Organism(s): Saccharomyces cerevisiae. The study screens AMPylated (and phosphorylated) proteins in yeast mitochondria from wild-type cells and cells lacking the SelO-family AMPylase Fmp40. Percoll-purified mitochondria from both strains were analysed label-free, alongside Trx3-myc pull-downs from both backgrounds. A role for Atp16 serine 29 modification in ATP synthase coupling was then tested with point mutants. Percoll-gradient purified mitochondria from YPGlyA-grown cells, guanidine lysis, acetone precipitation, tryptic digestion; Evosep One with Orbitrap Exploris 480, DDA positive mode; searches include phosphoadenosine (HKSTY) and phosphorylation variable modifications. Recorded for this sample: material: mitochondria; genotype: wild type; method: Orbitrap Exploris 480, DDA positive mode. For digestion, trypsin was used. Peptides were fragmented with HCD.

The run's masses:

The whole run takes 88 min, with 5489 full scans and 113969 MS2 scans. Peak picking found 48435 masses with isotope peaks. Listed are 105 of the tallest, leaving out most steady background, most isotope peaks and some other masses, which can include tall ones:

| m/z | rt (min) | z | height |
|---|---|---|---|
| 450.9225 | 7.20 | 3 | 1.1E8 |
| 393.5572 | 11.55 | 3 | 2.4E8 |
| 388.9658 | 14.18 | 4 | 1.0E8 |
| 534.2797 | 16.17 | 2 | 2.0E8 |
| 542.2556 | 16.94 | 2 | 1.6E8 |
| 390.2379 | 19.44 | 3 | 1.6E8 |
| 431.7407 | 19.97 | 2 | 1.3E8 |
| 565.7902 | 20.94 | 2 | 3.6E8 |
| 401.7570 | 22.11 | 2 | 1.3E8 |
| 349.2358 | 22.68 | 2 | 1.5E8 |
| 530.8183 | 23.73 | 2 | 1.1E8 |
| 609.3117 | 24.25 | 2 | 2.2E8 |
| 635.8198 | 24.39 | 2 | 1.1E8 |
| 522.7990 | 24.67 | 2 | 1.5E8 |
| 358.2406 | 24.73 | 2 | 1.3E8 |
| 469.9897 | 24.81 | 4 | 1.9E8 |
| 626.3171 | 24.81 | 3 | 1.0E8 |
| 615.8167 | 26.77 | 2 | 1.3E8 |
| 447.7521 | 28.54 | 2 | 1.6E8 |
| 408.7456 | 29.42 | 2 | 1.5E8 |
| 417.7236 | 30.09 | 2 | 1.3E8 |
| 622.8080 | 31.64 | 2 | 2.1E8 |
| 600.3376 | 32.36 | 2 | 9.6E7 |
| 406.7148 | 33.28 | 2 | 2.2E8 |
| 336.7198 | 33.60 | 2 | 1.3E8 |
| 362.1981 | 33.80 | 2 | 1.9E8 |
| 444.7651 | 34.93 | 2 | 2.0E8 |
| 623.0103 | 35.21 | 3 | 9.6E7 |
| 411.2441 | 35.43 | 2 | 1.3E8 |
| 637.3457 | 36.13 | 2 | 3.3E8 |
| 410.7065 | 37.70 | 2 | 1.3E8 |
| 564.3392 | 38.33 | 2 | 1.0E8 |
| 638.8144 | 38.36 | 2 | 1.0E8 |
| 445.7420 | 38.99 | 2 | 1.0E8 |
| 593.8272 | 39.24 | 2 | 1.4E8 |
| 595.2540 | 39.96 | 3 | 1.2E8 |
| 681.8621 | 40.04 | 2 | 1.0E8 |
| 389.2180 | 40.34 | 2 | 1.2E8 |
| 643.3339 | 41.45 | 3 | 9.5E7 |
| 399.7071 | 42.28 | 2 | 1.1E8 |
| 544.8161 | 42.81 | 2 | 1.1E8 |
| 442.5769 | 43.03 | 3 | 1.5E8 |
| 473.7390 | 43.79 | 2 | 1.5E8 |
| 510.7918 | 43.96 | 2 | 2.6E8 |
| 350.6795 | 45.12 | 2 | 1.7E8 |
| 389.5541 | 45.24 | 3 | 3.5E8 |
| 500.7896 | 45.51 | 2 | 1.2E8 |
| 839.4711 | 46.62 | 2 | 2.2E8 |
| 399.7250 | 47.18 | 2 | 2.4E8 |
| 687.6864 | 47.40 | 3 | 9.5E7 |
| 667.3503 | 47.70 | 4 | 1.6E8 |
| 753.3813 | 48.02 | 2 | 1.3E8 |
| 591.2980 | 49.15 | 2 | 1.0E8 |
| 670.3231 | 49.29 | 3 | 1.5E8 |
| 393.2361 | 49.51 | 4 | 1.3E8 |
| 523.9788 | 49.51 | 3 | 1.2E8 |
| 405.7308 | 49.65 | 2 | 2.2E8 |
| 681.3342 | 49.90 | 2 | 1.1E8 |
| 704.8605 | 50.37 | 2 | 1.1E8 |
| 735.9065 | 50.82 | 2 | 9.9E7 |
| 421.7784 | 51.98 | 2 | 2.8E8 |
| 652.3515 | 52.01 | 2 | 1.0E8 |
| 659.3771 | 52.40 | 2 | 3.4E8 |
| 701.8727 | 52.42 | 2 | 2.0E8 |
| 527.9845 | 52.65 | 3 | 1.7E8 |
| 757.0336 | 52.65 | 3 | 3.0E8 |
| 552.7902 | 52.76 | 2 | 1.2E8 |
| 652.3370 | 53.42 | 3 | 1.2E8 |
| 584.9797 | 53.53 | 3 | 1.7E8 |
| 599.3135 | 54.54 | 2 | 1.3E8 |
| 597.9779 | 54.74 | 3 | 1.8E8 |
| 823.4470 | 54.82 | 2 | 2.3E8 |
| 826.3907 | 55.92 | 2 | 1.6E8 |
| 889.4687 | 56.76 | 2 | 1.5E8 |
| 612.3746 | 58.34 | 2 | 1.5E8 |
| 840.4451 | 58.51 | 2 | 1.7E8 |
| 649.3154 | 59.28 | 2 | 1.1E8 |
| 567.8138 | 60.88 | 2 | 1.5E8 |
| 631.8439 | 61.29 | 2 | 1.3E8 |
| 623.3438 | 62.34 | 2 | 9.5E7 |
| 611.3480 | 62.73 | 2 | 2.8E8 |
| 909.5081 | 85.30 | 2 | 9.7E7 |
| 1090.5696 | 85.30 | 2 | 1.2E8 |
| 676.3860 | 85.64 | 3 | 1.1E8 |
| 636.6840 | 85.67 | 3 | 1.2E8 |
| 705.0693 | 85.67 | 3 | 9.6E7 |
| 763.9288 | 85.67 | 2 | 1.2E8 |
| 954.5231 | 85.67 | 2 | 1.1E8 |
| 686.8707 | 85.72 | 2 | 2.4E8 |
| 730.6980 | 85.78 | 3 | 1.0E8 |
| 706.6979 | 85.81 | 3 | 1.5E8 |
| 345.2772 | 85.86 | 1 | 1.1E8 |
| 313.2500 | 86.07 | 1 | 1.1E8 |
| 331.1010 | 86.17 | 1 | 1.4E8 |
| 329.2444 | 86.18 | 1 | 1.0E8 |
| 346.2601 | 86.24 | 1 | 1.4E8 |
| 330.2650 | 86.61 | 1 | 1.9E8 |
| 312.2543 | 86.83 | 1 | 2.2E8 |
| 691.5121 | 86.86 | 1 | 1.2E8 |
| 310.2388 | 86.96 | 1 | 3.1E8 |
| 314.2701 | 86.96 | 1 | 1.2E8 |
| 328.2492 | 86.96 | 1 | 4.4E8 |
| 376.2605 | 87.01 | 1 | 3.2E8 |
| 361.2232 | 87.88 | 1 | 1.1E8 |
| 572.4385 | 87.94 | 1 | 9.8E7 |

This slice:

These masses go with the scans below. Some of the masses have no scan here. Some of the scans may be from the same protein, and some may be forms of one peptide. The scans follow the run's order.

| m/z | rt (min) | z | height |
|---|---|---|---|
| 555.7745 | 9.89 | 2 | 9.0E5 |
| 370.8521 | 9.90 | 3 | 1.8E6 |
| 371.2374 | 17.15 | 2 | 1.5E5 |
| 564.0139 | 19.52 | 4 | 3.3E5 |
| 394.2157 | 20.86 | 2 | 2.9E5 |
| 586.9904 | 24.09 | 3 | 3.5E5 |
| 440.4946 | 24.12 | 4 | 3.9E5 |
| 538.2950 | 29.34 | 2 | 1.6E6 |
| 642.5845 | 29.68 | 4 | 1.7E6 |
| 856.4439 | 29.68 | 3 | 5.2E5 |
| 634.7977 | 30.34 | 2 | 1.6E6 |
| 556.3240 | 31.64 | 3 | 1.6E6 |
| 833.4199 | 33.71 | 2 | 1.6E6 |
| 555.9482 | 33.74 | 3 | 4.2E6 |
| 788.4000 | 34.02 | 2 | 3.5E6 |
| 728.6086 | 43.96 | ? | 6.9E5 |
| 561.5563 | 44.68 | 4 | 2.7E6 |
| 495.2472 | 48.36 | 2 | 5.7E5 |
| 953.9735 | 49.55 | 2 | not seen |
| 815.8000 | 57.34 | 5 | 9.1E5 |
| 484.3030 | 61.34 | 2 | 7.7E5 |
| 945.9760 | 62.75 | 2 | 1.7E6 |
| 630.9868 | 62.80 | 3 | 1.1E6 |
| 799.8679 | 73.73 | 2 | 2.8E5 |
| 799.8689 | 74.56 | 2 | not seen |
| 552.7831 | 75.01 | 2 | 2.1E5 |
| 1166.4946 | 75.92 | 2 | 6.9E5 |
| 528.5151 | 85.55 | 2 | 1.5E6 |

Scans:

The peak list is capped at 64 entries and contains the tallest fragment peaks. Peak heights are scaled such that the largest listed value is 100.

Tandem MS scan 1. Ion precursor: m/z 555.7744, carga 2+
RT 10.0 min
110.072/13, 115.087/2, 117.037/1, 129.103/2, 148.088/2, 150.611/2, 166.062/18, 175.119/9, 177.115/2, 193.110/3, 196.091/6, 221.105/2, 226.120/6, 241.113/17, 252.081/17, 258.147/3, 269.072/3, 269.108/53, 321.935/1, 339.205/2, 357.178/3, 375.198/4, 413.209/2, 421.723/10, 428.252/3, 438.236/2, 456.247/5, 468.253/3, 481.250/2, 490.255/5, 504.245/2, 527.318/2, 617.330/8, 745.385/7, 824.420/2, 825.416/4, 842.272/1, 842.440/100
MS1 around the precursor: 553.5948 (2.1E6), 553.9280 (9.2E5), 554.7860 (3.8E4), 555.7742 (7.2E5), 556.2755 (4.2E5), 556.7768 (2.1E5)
Peak labels: 175.119: y1+ | 375.198: y3+ | 504.245: y4+ | 617.330: y5+ | 745.385: y6+ | 842.440: y7+ | 421.723: y7++ | 490.255: y8++ | 269.108: b2+ | 824.420: y7-H2O+ | 825.416: y7-NH3+ | 413.209: y7-NH3++ | 481.250: y8-H2O++ | 241.113: a2+ | 226.120: internal PQ | 339.205: internal PQL | 110.072: H immonium
Top hit: MHPQLEAER
Reliability: 99%
Protein: COX assembly mitochondrial protein 2 (CMC2, Q3E7A4)

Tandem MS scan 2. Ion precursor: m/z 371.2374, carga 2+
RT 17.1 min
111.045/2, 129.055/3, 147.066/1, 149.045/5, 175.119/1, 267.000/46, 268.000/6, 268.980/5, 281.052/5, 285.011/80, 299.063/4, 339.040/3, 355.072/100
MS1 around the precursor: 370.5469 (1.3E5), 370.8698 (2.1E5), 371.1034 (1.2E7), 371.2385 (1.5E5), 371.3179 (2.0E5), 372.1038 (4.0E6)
Peak labels: none made
Top hit: none found

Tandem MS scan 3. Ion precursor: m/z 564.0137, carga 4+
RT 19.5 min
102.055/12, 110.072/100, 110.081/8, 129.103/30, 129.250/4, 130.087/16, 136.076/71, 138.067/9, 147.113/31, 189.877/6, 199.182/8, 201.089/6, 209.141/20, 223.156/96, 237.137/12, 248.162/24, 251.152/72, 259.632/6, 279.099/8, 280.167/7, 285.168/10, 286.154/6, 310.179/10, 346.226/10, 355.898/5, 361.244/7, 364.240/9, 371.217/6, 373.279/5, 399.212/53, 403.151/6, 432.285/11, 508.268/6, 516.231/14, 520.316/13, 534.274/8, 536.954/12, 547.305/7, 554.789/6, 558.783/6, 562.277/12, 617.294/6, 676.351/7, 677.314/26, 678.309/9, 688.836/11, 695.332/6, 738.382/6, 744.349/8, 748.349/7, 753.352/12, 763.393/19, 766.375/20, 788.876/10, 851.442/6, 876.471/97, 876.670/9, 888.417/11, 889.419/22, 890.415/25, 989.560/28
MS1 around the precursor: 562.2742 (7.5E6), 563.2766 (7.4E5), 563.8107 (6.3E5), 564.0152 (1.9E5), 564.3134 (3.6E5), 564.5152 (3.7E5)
Peak labels: 147.113: y1+ | 310.179: y2+ | 520.316: y4+ | 508.268: y8++ | 558.783: y9++ | 688.836: y11++ | 753.352: y12++ | 788.876: y13++ | 285.168: b3+ | 399.212: b4+ | 562.277: b5+ | 677.314: b6+ | 748.349: b7+ | 129.103: y1-H2O+ | 130.087: y1-NH3+ | 744.349: y12-H2O++ | 371.217: a4+ | 102.055: E immonium | 110.072: H immonium | 136.076: Y immonium
Top hit: RGANYDAEEMTHDDKPLYK
Reliability: 99%
Protein: High-affinity hexose transporter HXT7 (HXT7, P39004)
Likely also present: HIISEDALTK, 2+, precursor 563.81. Ions: 248.162: y2+ | 251.152: b2+ | 361.244: y3+ | 432.285: y4+ | 676.351: y6+ | 763.393: y7+ | 766.375: b7+ | 876.471: y8+ | 989.560: y9+

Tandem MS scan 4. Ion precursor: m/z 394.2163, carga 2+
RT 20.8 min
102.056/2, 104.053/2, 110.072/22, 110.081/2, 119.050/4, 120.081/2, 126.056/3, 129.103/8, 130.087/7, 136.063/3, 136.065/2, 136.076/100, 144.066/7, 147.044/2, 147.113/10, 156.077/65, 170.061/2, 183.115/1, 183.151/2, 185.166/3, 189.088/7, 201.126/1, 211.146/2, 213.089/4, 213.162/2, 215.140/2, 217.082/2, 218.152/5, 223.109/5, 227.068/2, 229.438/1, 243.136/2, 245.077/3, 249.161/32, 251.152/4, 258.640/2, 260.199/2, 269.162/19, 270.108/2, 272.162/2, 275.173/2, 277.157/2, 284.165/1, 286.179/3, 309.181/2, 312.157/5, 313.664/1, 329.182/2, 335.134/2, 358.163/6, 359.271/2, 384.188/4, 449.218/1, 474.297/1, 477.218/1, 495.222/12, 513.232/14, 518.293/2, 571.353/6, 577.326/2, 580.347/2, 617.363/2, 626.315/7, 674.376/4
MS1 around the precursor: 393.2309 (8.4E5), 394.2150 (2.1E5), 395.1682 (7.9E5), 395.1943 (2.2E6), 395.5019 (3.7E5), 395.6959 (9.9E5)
Peak labels: 147.113: y1+ | 260.199: y2+ | 359.271: y3+ | 474.297: y4+ | 571.353: y5+ | 286.179: y5++ | 217.082: b2+ | 129.103: y1-H2O+ | 130.087: y1-NH3+ | 189.088: a2+
Top hit: DTPDVLK
Reliability: 90%
Protein: Protein SCO2, mitochondrial (SCO2, P38072)

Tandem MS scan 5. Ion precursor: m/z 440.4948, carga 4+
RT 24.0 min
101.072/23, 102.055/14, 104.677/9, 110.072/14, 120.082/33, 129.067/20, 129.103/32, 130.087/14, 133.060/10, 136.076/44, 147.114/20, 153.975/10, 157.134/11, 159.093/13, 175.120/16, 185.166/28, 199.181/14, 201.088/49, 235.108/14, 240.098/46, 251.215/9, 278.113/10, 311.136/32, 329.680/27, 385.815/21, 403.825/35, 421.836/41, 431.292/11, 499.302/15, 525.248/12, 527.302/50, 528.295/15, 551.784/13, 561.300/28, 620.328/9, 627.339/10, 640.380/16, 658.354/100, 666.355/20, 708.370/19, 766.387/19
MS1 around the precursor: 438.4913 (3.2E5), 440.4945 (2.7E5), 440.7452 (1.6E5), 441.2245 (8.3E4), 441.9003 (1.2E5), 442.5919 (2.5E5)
Peak labels: 175.120: y1+ | 561.300: y4+ | 658.354: y5+ | 329.680: y5++ | 640.380: b5+ | 551.784: y9-NH3++ | 101.072: Q immonium | 102.055: E immonium | 136.076: Y immonium
Top hit: IREQIQAYVPKEER
Reliability: 90%
Protein: Protein SCO2, mitochondrial (SCO2, P38072)

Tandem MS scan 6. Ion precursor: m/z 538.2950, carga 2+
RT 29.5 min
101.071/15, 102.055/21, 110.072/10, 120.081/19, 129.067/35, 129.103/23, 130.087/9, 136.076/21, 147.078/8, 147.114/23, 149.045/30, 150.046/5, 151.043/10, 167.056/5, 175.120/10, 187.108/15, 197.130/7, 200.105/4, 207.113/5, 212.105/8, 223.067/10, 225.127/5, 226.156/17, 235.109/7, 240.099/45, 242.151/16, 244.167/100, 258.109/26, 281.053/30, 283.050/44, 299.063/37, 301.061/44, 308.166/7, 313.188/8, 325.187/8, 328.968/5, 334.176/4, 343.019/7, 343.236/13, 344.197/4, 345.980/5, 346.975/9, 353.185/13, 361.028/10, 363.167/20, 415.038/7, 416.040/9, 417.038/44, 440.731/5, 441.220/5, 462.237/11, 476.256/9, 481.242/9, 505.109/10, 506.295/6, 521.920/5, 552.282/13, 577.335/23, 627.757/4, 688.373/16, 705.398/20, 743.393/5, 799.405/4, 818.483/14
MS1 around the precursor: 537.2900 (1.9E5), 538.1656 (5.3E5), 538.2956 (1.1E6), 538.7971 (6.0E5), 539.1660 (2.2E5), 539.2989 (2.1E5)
Peak labels: 147.114: y1+ | 244.167: y2+ | 343.236: y3+ | 506.295: y4+ | 577.335: y5+ | 705.398: y6+ | 818.483: y7+ | 258.109: b2+ | 129.103: y1-H2O+ | 130.087: y1-NH3+ | 226.156: y2-H2O+ | 688.373: y6-NH3+ | 240.099: b2-H2O+ | 353.185: b3-H2O+ | 481.242: b4-H2O+ | 552.282: b5-H2O+ | 102.055: a1+ | 313.188: internal IQA | 334.176: internal AYV | 363.167: internal QAY | 462.237: internal QAYV | 476.256: internal IQAY | 101.071: Q immonium | 136.076: Y immonium
Top hit: EQIQAYVPK
Reliability: 99%
Protein: Protein SCO2, mitochondrial (SCO2, P38072)

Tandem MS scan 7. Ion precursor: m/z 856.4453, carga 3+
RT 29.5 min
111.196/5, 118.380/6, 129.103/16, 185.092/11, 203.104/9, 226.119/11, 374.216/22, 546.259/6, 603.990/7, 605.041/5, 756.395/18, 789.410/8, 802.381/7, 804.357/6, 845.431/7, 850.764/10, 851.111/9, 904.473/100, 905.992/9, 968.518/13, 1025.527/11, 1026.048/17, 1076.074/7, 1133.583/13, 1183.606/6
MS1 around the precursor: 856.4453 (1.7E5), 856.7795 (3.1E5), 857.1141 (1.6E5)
Peak labels: 374.216: y4+ | 546.259: y6+ | 804.357: y8+ | 756.395: y14++ | 904.473: y17++ | 968.518: y18++ | 1025.527: y19++ | 1076.074: y20++ | 1133.583: y21++ | 203.104: b2+ | 185.092: b2-H2O+ | 850.764: precursor-NH3+++ | 226.119: internal PQ
Top hit: TTVDTNKPQAPIILRDEEGDGAAR
Reliability: 90%
Protein: Mitochondrial fusion and transport protein UGO1 (UGO1, Q03327)

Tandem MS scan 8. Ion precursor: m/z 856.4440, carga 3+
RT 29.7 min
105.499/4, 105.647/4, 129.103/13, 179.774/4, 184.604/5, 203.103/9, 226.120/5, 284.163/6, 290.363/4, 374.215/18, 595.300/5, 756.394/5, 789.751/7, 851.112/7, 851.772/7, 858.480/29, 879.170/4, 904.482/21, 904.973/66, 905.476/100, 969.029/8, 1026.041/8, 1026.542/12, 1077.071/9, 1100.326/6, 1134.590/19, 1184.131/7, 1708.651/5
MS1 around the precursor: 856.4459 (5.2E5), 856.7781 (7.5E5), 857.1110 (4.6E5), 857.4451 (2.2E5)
Same precursor as scan 7 and at about the same time. Shared peaks include that scan's b2+, y4+, y14++ and y17++.
Peak labels: 374.215: y4+ | 756.394: y14++ | 904.482: y17++ | 203.103: b2+ | 284.163: b3-H2O+
Top hit: TTVDTNKPQAPIILRDEEGDGAAR
Reliability: 60%
Protein: Mitochondrial fusion and transport protein UGO1 (UGO1, Q03327), if the peptide is right

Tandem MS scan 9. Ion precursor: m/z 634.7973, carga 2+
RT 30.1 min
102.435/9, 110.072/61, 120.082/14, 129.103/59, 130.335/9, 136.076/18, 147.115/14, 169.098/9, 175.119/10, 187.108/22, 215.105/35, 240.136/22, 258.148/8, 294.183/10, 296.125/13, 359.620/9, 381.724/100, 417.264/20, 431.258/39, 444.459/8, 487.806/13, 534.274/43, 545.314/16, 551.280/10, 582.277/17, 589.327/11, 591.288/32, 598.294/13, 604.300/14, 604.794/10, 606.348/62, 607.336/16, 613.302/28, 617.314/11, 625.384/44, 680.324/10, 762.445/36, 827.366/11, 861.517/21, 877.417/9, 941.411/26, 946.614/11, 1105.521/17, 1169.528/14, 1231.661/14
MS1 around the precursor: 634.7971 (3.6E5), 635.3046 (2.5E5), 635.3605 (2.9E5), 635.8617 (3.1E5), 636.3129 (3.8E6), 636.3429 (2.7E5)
Peak labels: 294.183: y2+ | 551.280: y4+ | 680.324: y5+ | 827.366: y6+ | 941.411: y7+ | 1169.528: y9+ | 215.105: b2+ | 877.417: y7-CH4SO+ | 1105.521: y9-CH4SO+ | 187.108: a2+ | 120.082: F immonium
Top hit: VDINM[+15.9949]EQEKF
Reliability: 99%
Protein: Mitochondrial fusion and transport protein UGO1 (UGO1, Q03327)

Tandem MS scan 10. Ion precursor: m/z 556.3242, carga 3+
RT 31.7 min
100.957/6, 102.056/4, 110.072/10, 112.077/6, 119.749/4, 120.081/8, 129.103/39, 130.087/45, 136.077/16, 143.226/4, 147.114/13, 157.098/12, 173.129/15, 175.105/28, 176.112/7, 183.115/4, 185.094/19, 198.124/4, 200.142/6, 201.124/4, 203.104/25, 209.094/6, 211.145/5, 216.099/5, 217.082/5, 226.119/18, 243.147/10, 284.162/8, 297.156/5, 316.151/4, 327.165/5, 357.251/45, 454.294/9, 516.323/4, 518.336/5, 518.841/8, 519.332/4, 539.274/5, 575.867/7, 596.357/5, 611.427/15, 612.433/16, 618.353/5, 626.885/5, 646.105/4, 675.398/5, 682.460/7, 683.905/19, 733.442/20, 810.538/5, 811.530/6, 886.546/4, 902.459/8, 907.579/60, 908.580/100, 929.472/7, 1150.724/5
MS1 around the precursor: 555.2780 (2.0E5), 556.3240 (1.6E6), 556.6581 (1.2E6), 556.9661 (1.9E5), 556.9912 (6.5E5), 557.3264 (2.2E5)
Against scan 7, this peptide measures about 900.36 Da lighter. Shared peaks include scan 7's b2+. Moved by the same mass, divided by the ion's charge: scan 7's y17++ to 454.294 (y8++ here), y18++ to 518.336 (y9++ here).
Peak labels: 611.427: y5+ | 682.460: y6+ | 907.579: y8+ | 454.294: y8++ | 518.336: y9++ | 203.104: b2+ | 185.094: b2-H2O+ | 284.162: b3-H2O+ | 175.105: a2+ | 297.156: internal PQA | 316.151: internal TVD
Top hit: TTVDTNKPQAPIILR
Reliability: 90%
Protein: Mitochondrial fusion and transport protein UGO1 (UGO1, Q03327)

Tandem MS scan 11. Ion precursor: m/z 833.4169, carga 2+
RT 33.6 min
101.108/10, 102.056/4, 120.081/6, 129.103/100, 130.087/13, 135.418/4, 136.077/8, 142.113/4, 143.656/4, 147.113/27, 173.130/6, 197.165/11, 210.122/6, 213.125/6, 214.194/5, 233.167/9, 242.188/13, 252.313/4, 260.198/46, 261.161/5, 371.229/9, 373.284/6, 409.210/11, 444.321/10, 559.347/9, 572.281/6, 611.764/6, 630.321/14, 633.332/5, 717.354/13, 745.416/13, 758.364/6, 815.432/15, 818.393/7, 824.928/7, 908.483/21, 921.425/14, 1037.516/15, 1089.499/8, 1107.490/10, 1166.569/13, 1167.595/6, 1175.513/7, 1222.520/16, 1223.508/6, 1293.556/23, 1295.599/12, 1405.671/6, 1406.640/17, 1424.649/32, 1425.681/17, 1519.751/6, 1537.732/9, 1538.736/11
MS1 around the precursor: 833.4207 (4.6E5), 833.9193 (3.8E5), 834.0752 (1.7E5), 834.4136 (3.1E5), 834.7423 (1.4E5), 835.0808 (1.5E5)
Peak labels: 147.113: y1+ | 260.198: y2+ | 373.284: y3+ | 444.321: y4+ | 559.347: y5+ | 745.416: y7+ | 908.483: y8+ | 1037.516: y9+ | 1166.569: y10+ | 1295.599: y11+ | 1424.649: y12+ | 1537.732: y13+ | 242.188: b2+ | 371.229: b3+ | 758.364: b6+ | 921.425: b7+ | 1107.490: b9+ | 1222.520: b10+ | 611.764: b10++ | 1293.556: b11+ | 1406.640: b12+ | 129.103: y1-H2O+ | 130.087: y1-NH3+ | 101.108: a1+ | 214.194: a2+ | 102.056: E immonium | 136.077: Y immonium | 1538.736: y13+ M+1
Top hit: KIEEEEYGEDAILK
Reliability: 99%
Protein: COX assembly mitochondrial protein 2 (CMC2, Q3E7A4)

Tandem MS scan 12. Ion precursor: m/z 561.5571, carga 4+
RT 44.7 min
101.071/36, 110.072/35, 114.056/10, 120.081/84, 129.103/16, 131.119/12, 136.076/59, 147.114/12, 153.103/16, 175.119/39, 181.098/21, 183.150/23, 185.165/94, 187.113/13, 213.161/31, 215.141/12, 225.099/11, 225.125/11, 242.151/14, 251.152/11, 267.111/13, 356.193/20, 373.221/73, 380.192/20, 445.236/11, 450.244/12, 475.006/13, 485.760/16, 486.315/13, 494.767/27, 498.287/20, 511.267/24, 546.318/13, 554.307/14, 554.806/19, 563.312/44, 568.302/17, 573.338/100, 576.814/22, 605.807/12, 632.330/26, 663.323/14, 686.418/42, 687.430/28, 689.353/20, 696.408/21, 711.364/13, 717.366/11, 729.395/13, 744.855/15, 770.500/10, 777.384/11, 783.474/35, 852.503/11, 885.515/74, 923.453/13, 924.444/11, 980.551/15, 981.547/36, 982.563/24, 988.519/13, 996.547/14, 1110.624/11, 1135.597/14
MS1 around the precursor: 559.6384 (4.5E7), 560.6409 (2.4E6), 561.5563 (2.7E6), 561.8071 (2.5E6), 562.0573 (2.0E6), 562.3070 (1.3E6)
Peak labels: none made
Top hit: no reliable match

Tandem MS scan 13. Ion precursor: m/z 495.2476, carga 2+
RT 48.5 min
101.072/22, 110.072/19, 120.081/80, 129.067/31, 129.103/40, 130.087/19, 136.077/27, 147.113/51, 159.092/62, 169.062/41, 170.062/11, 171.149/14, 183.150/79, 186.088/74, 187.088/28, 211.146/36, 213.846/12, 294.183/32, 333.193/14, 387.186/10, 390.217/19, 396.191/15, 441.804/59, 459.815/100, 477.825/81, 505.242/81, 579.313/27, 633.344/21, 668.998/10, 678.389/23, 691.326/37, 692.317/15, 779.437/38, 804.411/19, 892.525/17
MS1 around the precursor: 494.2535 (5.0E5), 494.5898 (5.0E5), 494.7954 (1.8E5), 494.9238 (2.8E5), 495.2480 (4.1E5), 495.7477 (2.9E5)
Peak labels: 147.113: y1+ | 333.193: y2+ | 390.217: y3+ | 505.242: y4+ | 691.326: y5+ | 804.411: y6+ | 186.088: b2+ | 129.103: y1-H2O+ | 130.087: y1-NH3+ | 169.062: b2-NH3+ | 101.072: Q immonium | 159.092: W immonium
Top hit: GQLWN[+0.9840]GWK
Reliability: 99%
Protein: Mitochondrial fusion and transport protein UGO1 (UGO1, Q03327)

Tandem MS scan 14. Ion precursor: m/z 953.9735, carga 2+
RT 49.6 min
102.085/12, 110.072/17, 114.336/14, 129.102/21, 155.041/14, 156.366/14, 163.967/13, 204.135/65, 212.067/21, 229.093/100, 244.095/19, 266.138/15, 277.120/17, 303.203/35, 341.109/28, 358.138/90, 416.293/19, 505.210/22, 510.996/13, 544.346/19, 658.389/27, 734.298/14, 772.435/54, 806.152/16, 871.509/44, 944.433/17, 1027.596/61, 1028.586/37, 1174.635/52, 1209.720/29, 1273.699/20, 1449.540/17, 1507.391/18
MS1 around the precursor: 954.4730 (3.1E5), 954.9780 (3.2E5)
Peak labels: 204.135: y2+ | 303.203: y3+ | 416.293: y4+ | 544.346: y5+ | 658.389: y6+ | 772.435: y7+ | 871.509: y8+ | 1027.596: y10+ | 1174.635: y11+ | 1273.699: y12+ | 229.093: b2+ | 358.138: b3+ | 505.210: b4+ | 129.102: y1-H2O+ | 212.067: b2-NH3+ | 341.109: b3-NH3+ | 244.095: internal NE | 277.120: internal EF
Top hit: NNEFEVM[+15.9949]GVVNNQLVGK
Reliability: 99%
Protein: Altered inheritance of mitochondria protein 18, mitochondrial (AIM18, P38884)

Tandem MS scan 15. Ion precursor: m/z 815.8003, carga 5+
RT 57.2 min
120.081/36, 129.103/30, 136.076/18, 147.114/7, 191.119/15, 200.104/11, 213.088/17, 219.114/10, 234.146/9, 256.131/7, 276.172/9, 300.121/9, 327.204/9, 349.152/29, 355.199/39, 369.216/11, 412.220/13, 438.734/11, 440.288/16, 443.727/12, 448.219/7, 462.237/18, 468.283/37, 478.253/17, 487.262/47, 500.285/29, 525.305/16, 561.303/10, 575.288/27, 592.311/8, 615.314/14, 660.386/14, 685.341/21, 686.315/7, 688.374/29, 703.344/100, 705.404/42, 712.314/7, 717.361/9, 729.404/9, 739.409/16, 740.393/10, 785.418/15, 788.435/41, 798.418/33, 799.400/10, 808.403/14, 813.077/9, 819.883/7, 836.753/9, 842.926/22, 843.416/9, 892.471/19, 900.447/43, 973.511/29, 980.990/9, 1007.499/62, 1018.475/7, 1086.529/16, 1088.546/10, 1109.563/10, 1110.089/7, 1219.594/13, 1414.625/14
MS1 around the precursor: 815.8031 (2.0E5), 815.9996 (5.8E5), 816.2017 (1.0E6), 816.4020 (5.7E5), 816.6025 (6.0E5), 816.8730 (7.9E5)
Peak labels: 147.114: y1+ | 234.146: y2+ | 739.409: y7+ | 438.734: y8++ | 973.511: y9+ | 487.262: y9++ | 1088.546: y10+ | 842.926: y16++ | 813.077: y23+++ | 836.753: y24+++ | 200.104: b2+ | 729.404: b6+ | 892.471: b7+ | 1007.499: b8+ | 1219.594: b10+ | 819.883: b14++ | 129.103: y1-H2O+ | 478.253: y9-H2O++ | 1086.529: b9-H2O+ | 300.121: internal PDS | 349.152: internal SFN | 120.081: F immonium | 136.076: Y immonium
Top hit: AQIRPYYDPDSFNAGYSAVFKPDEGVVDPHGYTIASK
Reliability: 90%
Protein: Mitochondrial fusion and transport protein UGO1 (UGO1, Q03327)

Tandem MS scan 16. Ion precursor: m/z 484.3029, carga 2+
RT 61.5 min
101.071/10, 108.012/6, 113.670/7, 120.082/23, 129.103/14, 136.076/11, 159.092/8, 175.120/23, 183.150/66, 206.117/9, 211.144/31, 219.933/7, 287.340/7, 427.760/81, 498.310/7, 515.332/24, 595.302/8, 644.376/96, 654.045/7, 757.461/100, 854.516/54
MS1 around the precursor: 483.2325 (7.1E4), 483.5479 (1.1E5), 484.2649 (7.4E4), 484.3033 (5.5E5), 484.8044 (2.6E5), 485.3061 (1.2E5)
Peak labels: 175.120: y1+ | 515.332: y4+ | 644.376: y5+ | 757.461: y6+ | 854.516: y7+ | 427.760: y7++ | 211.144: b2+ | 498.310: y4-NH3+ | 183.150: a2+
Top hit: LPLENLLR
Reliability: 99%
Protein: Mitochondrial fusion and transport protein UGO1 (UGO1, Q03327)

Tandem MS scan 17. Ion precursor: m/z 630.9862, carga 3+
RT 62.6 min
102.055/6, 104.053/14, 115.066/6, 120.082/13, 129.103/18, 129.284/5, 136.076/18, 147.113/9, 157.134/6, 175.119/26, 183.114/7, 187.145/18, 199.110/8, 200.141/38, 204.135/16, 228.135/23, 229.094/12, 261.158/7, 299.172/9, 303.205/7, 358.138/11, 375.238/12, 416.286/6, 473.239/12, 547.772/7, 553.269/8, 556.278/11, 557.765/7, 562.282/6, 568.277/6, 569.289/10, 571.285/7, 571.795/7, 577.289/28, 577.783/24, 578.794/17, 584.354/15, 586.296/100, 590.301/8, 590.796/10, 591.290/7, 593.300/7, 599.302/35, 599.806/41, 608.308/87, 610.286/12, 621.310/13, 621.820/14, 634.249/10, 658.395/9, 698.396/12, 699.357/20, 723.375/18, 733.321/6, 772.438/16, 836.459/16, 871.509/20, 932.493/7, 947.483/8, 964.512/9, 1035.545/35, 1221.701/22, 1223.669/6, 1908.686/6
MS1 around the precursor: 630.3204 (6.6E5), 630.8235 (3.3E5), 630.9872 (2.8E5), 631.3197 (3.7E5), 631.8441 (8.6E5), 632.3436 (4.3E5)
Against scan 14, the neutral mass is about 16.00 Da lighter. Shared peaks include that scan's b2+, b3+, y2+, y3+, y4+, y6+, y7+ and y8+.
Peak labels: 147.113: y1+ | 204.135: y2+ | 303.205: y3+ | 416.286: y4+ | 658.395: y6+ | 772.438: y7+ | 871.509: y8+ | 229.094: b2+ | 358.138: b3+ | 634.249: b5+ | 733.321: b6+ | 129.103: y1-H2O+ | 102.055: E immonium | 104.053: M immonium | 120.082: F immonium
Top hit: NNEFEVMGVVNNQLVGK
Reliability: 90%
Protein: Altered inheritance of mitochondria protein 18, mitochondrial (AIM18, P38884)
Likely also present: NLAQLLGYENK, 2+, precursor 631.84. Ions: 228.135: b2+ | 261.158: y2+ | 299.172: b3+ | 553.269: y4+ | 610.286: y5+ | 723.375: y6+ | 836.459: y7+ | 964.512: y8+

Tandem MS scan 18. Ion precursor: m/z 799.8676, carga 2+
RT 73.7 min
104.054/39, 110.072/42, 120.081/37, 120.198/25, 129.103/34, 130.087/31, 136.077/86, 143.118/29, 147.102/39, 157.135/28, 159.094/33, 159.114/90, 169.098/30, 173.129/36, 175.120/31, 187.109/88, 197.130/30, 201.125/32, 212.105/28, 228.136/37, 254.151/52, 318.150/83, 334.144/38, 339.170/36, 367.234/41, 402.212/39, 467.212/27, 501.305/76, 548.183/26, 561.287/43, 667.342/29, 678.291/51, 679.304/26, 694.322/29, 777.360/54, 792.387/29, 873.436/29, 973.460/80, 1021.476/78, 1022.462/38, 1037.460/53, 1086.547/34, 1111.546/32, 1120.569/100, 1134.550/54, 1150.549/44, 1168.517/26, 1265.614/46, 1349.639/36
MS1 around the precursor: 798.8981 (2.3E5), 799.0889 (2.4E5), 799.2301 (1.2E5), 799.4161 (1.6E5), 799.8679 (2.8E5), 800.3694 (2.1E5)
Peak labels: 175.120: y1+ | 694.322: y6+ | 1037.460: y9+ | 1150.549: y10+ | 187.109: b2+ | 318.150: b3+ | 402.212: y4-CH4SO+ | 973.460: y9-CH4SO+ | 1086.547: y10-CH4SO+ | 169.098: b2-H2O+ | 159.114: a2+ | 104.054: M immonium
Top hit: SVMMIDDLLDSGM[+15.9949]R
Reliability: 85%
Protein: Altered inheritance of mitochondria protein 18, mitochondrial (AIM18, P38884)

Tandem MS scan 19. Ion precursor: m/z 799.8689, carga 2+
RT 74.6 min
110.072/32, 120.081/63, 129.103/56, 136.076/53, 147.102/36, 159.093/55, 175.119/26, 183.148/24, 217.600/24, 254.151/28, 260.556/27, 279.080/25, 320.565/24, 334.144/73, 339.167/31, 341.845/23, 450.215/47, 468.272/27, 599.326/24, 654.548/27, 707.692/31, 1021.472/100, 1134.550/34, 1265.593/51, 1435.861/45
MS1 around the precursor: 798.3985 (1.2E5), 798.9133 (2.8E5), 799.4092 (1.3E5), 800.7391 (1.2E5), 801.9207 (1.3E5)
Peak labels: 175.119: y1+ | 450.215: y4+ | 1021.472: y9+ | 1134.550: y10+ | 1265.593: y11+ | 334.144: b3+
Top hit: SVM[+15.9949]MIDDLLDSGMR
Reliability: 90%
Protein: Altered inheritance of mitochondria protein 18, mitochondrial (AIM18, P38884)

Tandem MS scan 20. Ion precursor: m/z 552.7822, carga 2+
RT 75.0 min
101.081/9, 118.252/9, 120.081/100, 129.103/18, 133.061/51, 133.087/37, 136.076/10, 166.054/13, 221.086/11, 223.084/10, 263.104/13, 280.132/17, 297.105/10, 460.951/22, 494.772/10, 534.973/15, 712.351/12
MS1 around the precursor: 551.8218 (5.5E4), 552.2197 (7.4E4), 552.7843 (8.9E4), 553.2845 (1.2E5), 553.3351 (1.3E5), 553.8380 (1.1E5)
Peak labels: 133.061: y1+ | 280.132: y2+ | 712.351: b5+ | 263.104: y2-NH3+ | 120.081: F immonium | 136.076: Y immonium
Top hit: KWYSFIFN
Reliability: 90%
Protein: Protein SCO2, mitochondrial (SCO2, P38072)

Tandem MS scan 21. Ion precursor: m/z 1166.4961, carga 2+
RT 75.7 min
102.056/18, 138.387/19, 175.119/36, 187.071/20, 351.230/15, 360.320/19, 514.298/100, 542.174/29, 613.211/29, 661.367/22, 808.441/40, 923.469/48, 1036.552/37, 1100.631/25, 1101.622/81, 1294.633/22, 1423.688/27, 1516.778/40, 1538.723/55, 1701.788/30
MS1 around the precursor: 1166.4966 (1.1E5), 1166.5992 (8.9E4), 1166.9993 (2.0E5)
Peak labels: 175.119: y1+ | 514.298: y4+ | 661.367: y5+ | 808.441: y6+ | 923.469: y7+ | 1036.552: y8+ | 1294.633: y10+ | 1423.688: y11+ | 1538.723: y12+ | 1701.788: y13+ | 187.071: b2+ | 542.174: b5-H2O+ | 613.211: b6-H2O+ | 102.056: a1+
Top hit: EGEEDAYDEEEIDFFPIER
Reliability: 99%
Protein: Mitochondrial fusion and transport protein UGO1 (UGO1, Q03327)

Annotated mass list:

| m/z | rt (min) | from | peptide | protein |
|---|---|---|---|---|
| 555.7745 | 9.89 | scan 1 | MHPQLEAER | CMC2 |
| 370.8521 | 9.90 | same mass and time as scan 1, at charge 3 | MHPQLEAER | CMC2 |
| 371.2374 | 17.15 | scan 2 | unknown | - |
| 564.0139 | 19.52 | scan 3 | RGANYDAEEMTHDDKPLYK | HXT7 |
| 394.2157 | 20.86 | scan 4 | DTPDVLK | SCO2 |
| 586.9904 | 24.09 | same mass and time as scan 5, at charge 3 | IREQIQAYVPKEER | SCO2 |
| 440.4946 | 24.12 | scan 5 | IREQIQAYVPKEER | SCO2 |
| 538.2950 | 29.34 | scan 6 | EQIQAYVPK | SCO2 |
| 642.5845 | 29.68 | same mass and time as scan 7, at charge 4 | TTVDTNKPQAPIILRDEEGDGAAR | UGO1 |
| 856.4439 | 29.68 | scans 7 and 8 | TTVDTNKPQAPIILRDEEGDGAAR | UGO1 |
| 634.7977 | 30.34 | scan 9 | VDINM[+15.9949]EQEKF | UGO1 |
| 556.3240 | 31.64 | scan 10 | TTVDTNKPQAPIILR | UGO1 |
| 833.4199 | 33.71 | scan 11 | KIEEEEYGEDAILK | CMC2 |
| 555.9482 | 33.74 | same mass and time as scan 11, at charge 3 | KIEEEEYGEDAILK | CMC2 |
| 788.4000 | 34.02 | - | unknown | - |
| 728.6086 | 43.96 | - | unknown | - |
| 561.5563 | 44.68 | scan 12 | unknown | - |
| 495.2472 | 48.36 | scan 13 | GQLWN[+0.9840]GWK | UGO1 |
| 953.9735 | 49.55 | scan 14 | NNEFEVM[+15.9949]GVVNNQLVGK | AIM18 |
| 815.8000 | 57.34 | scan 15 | AQIRPYYDPDSFNAGYSAVFKPDEGVVDPHGYTIASK | UGO1 |
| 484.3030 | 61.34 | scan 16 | LPLENLLR | UGO1 |
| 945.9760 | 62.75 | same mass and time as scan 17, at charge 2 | NNEFEVMGVVNNQLVGK | AIM18 |
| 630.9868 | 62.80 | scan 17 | NNEFEVMGVVNNQLVGK | AIM18 |
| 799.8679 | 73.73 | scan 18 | SVMMIDDLLDSGM[+15.9949]R | AIM18 |
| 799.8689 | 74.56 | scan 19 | SVM[+15.9949]MIDDLLDSGMR | AIM18 |
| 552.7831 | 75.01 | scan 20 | KWYSFIFN | SCO2 |
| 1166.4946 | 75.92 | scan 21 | EGEEDAYDEEEIDFFPIER | UGO1 |
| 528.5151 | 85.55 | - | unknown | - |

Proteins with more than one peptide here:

- Scans 1 and 11: 2 peptides of COX assembly mitochondrial protein 2 (CMC2, Q3E7A4). These scans cover residues 1-9 and 75-88 of its 109 residues.
- Scans 4, 5, 6 and 20: 4 peptides of Protein SCO2, mitochondrial (SCO2, P38072). These scans cover residues 192-198, 275-288 and 294-301 of its 301 residues.
- Scans 7, 9, 10, 13, 15, 16 and 21: 7 peptides of Mitochondrial fusion and transport protein UGO1 (UGO1, Q03327). These scans cover residues 13-49, 150-192, 416-423, 468-475 and 493-502 of its 502 residues. Scan 8 may belong here too.
- Scans 14, 17, 18 and 19: 2 peptides of Altered inheritance of mitochondria protein 18, mitochondrial (AIM18, P38884). These scans cover residues 184-197 and 276-292 of its 321 residues.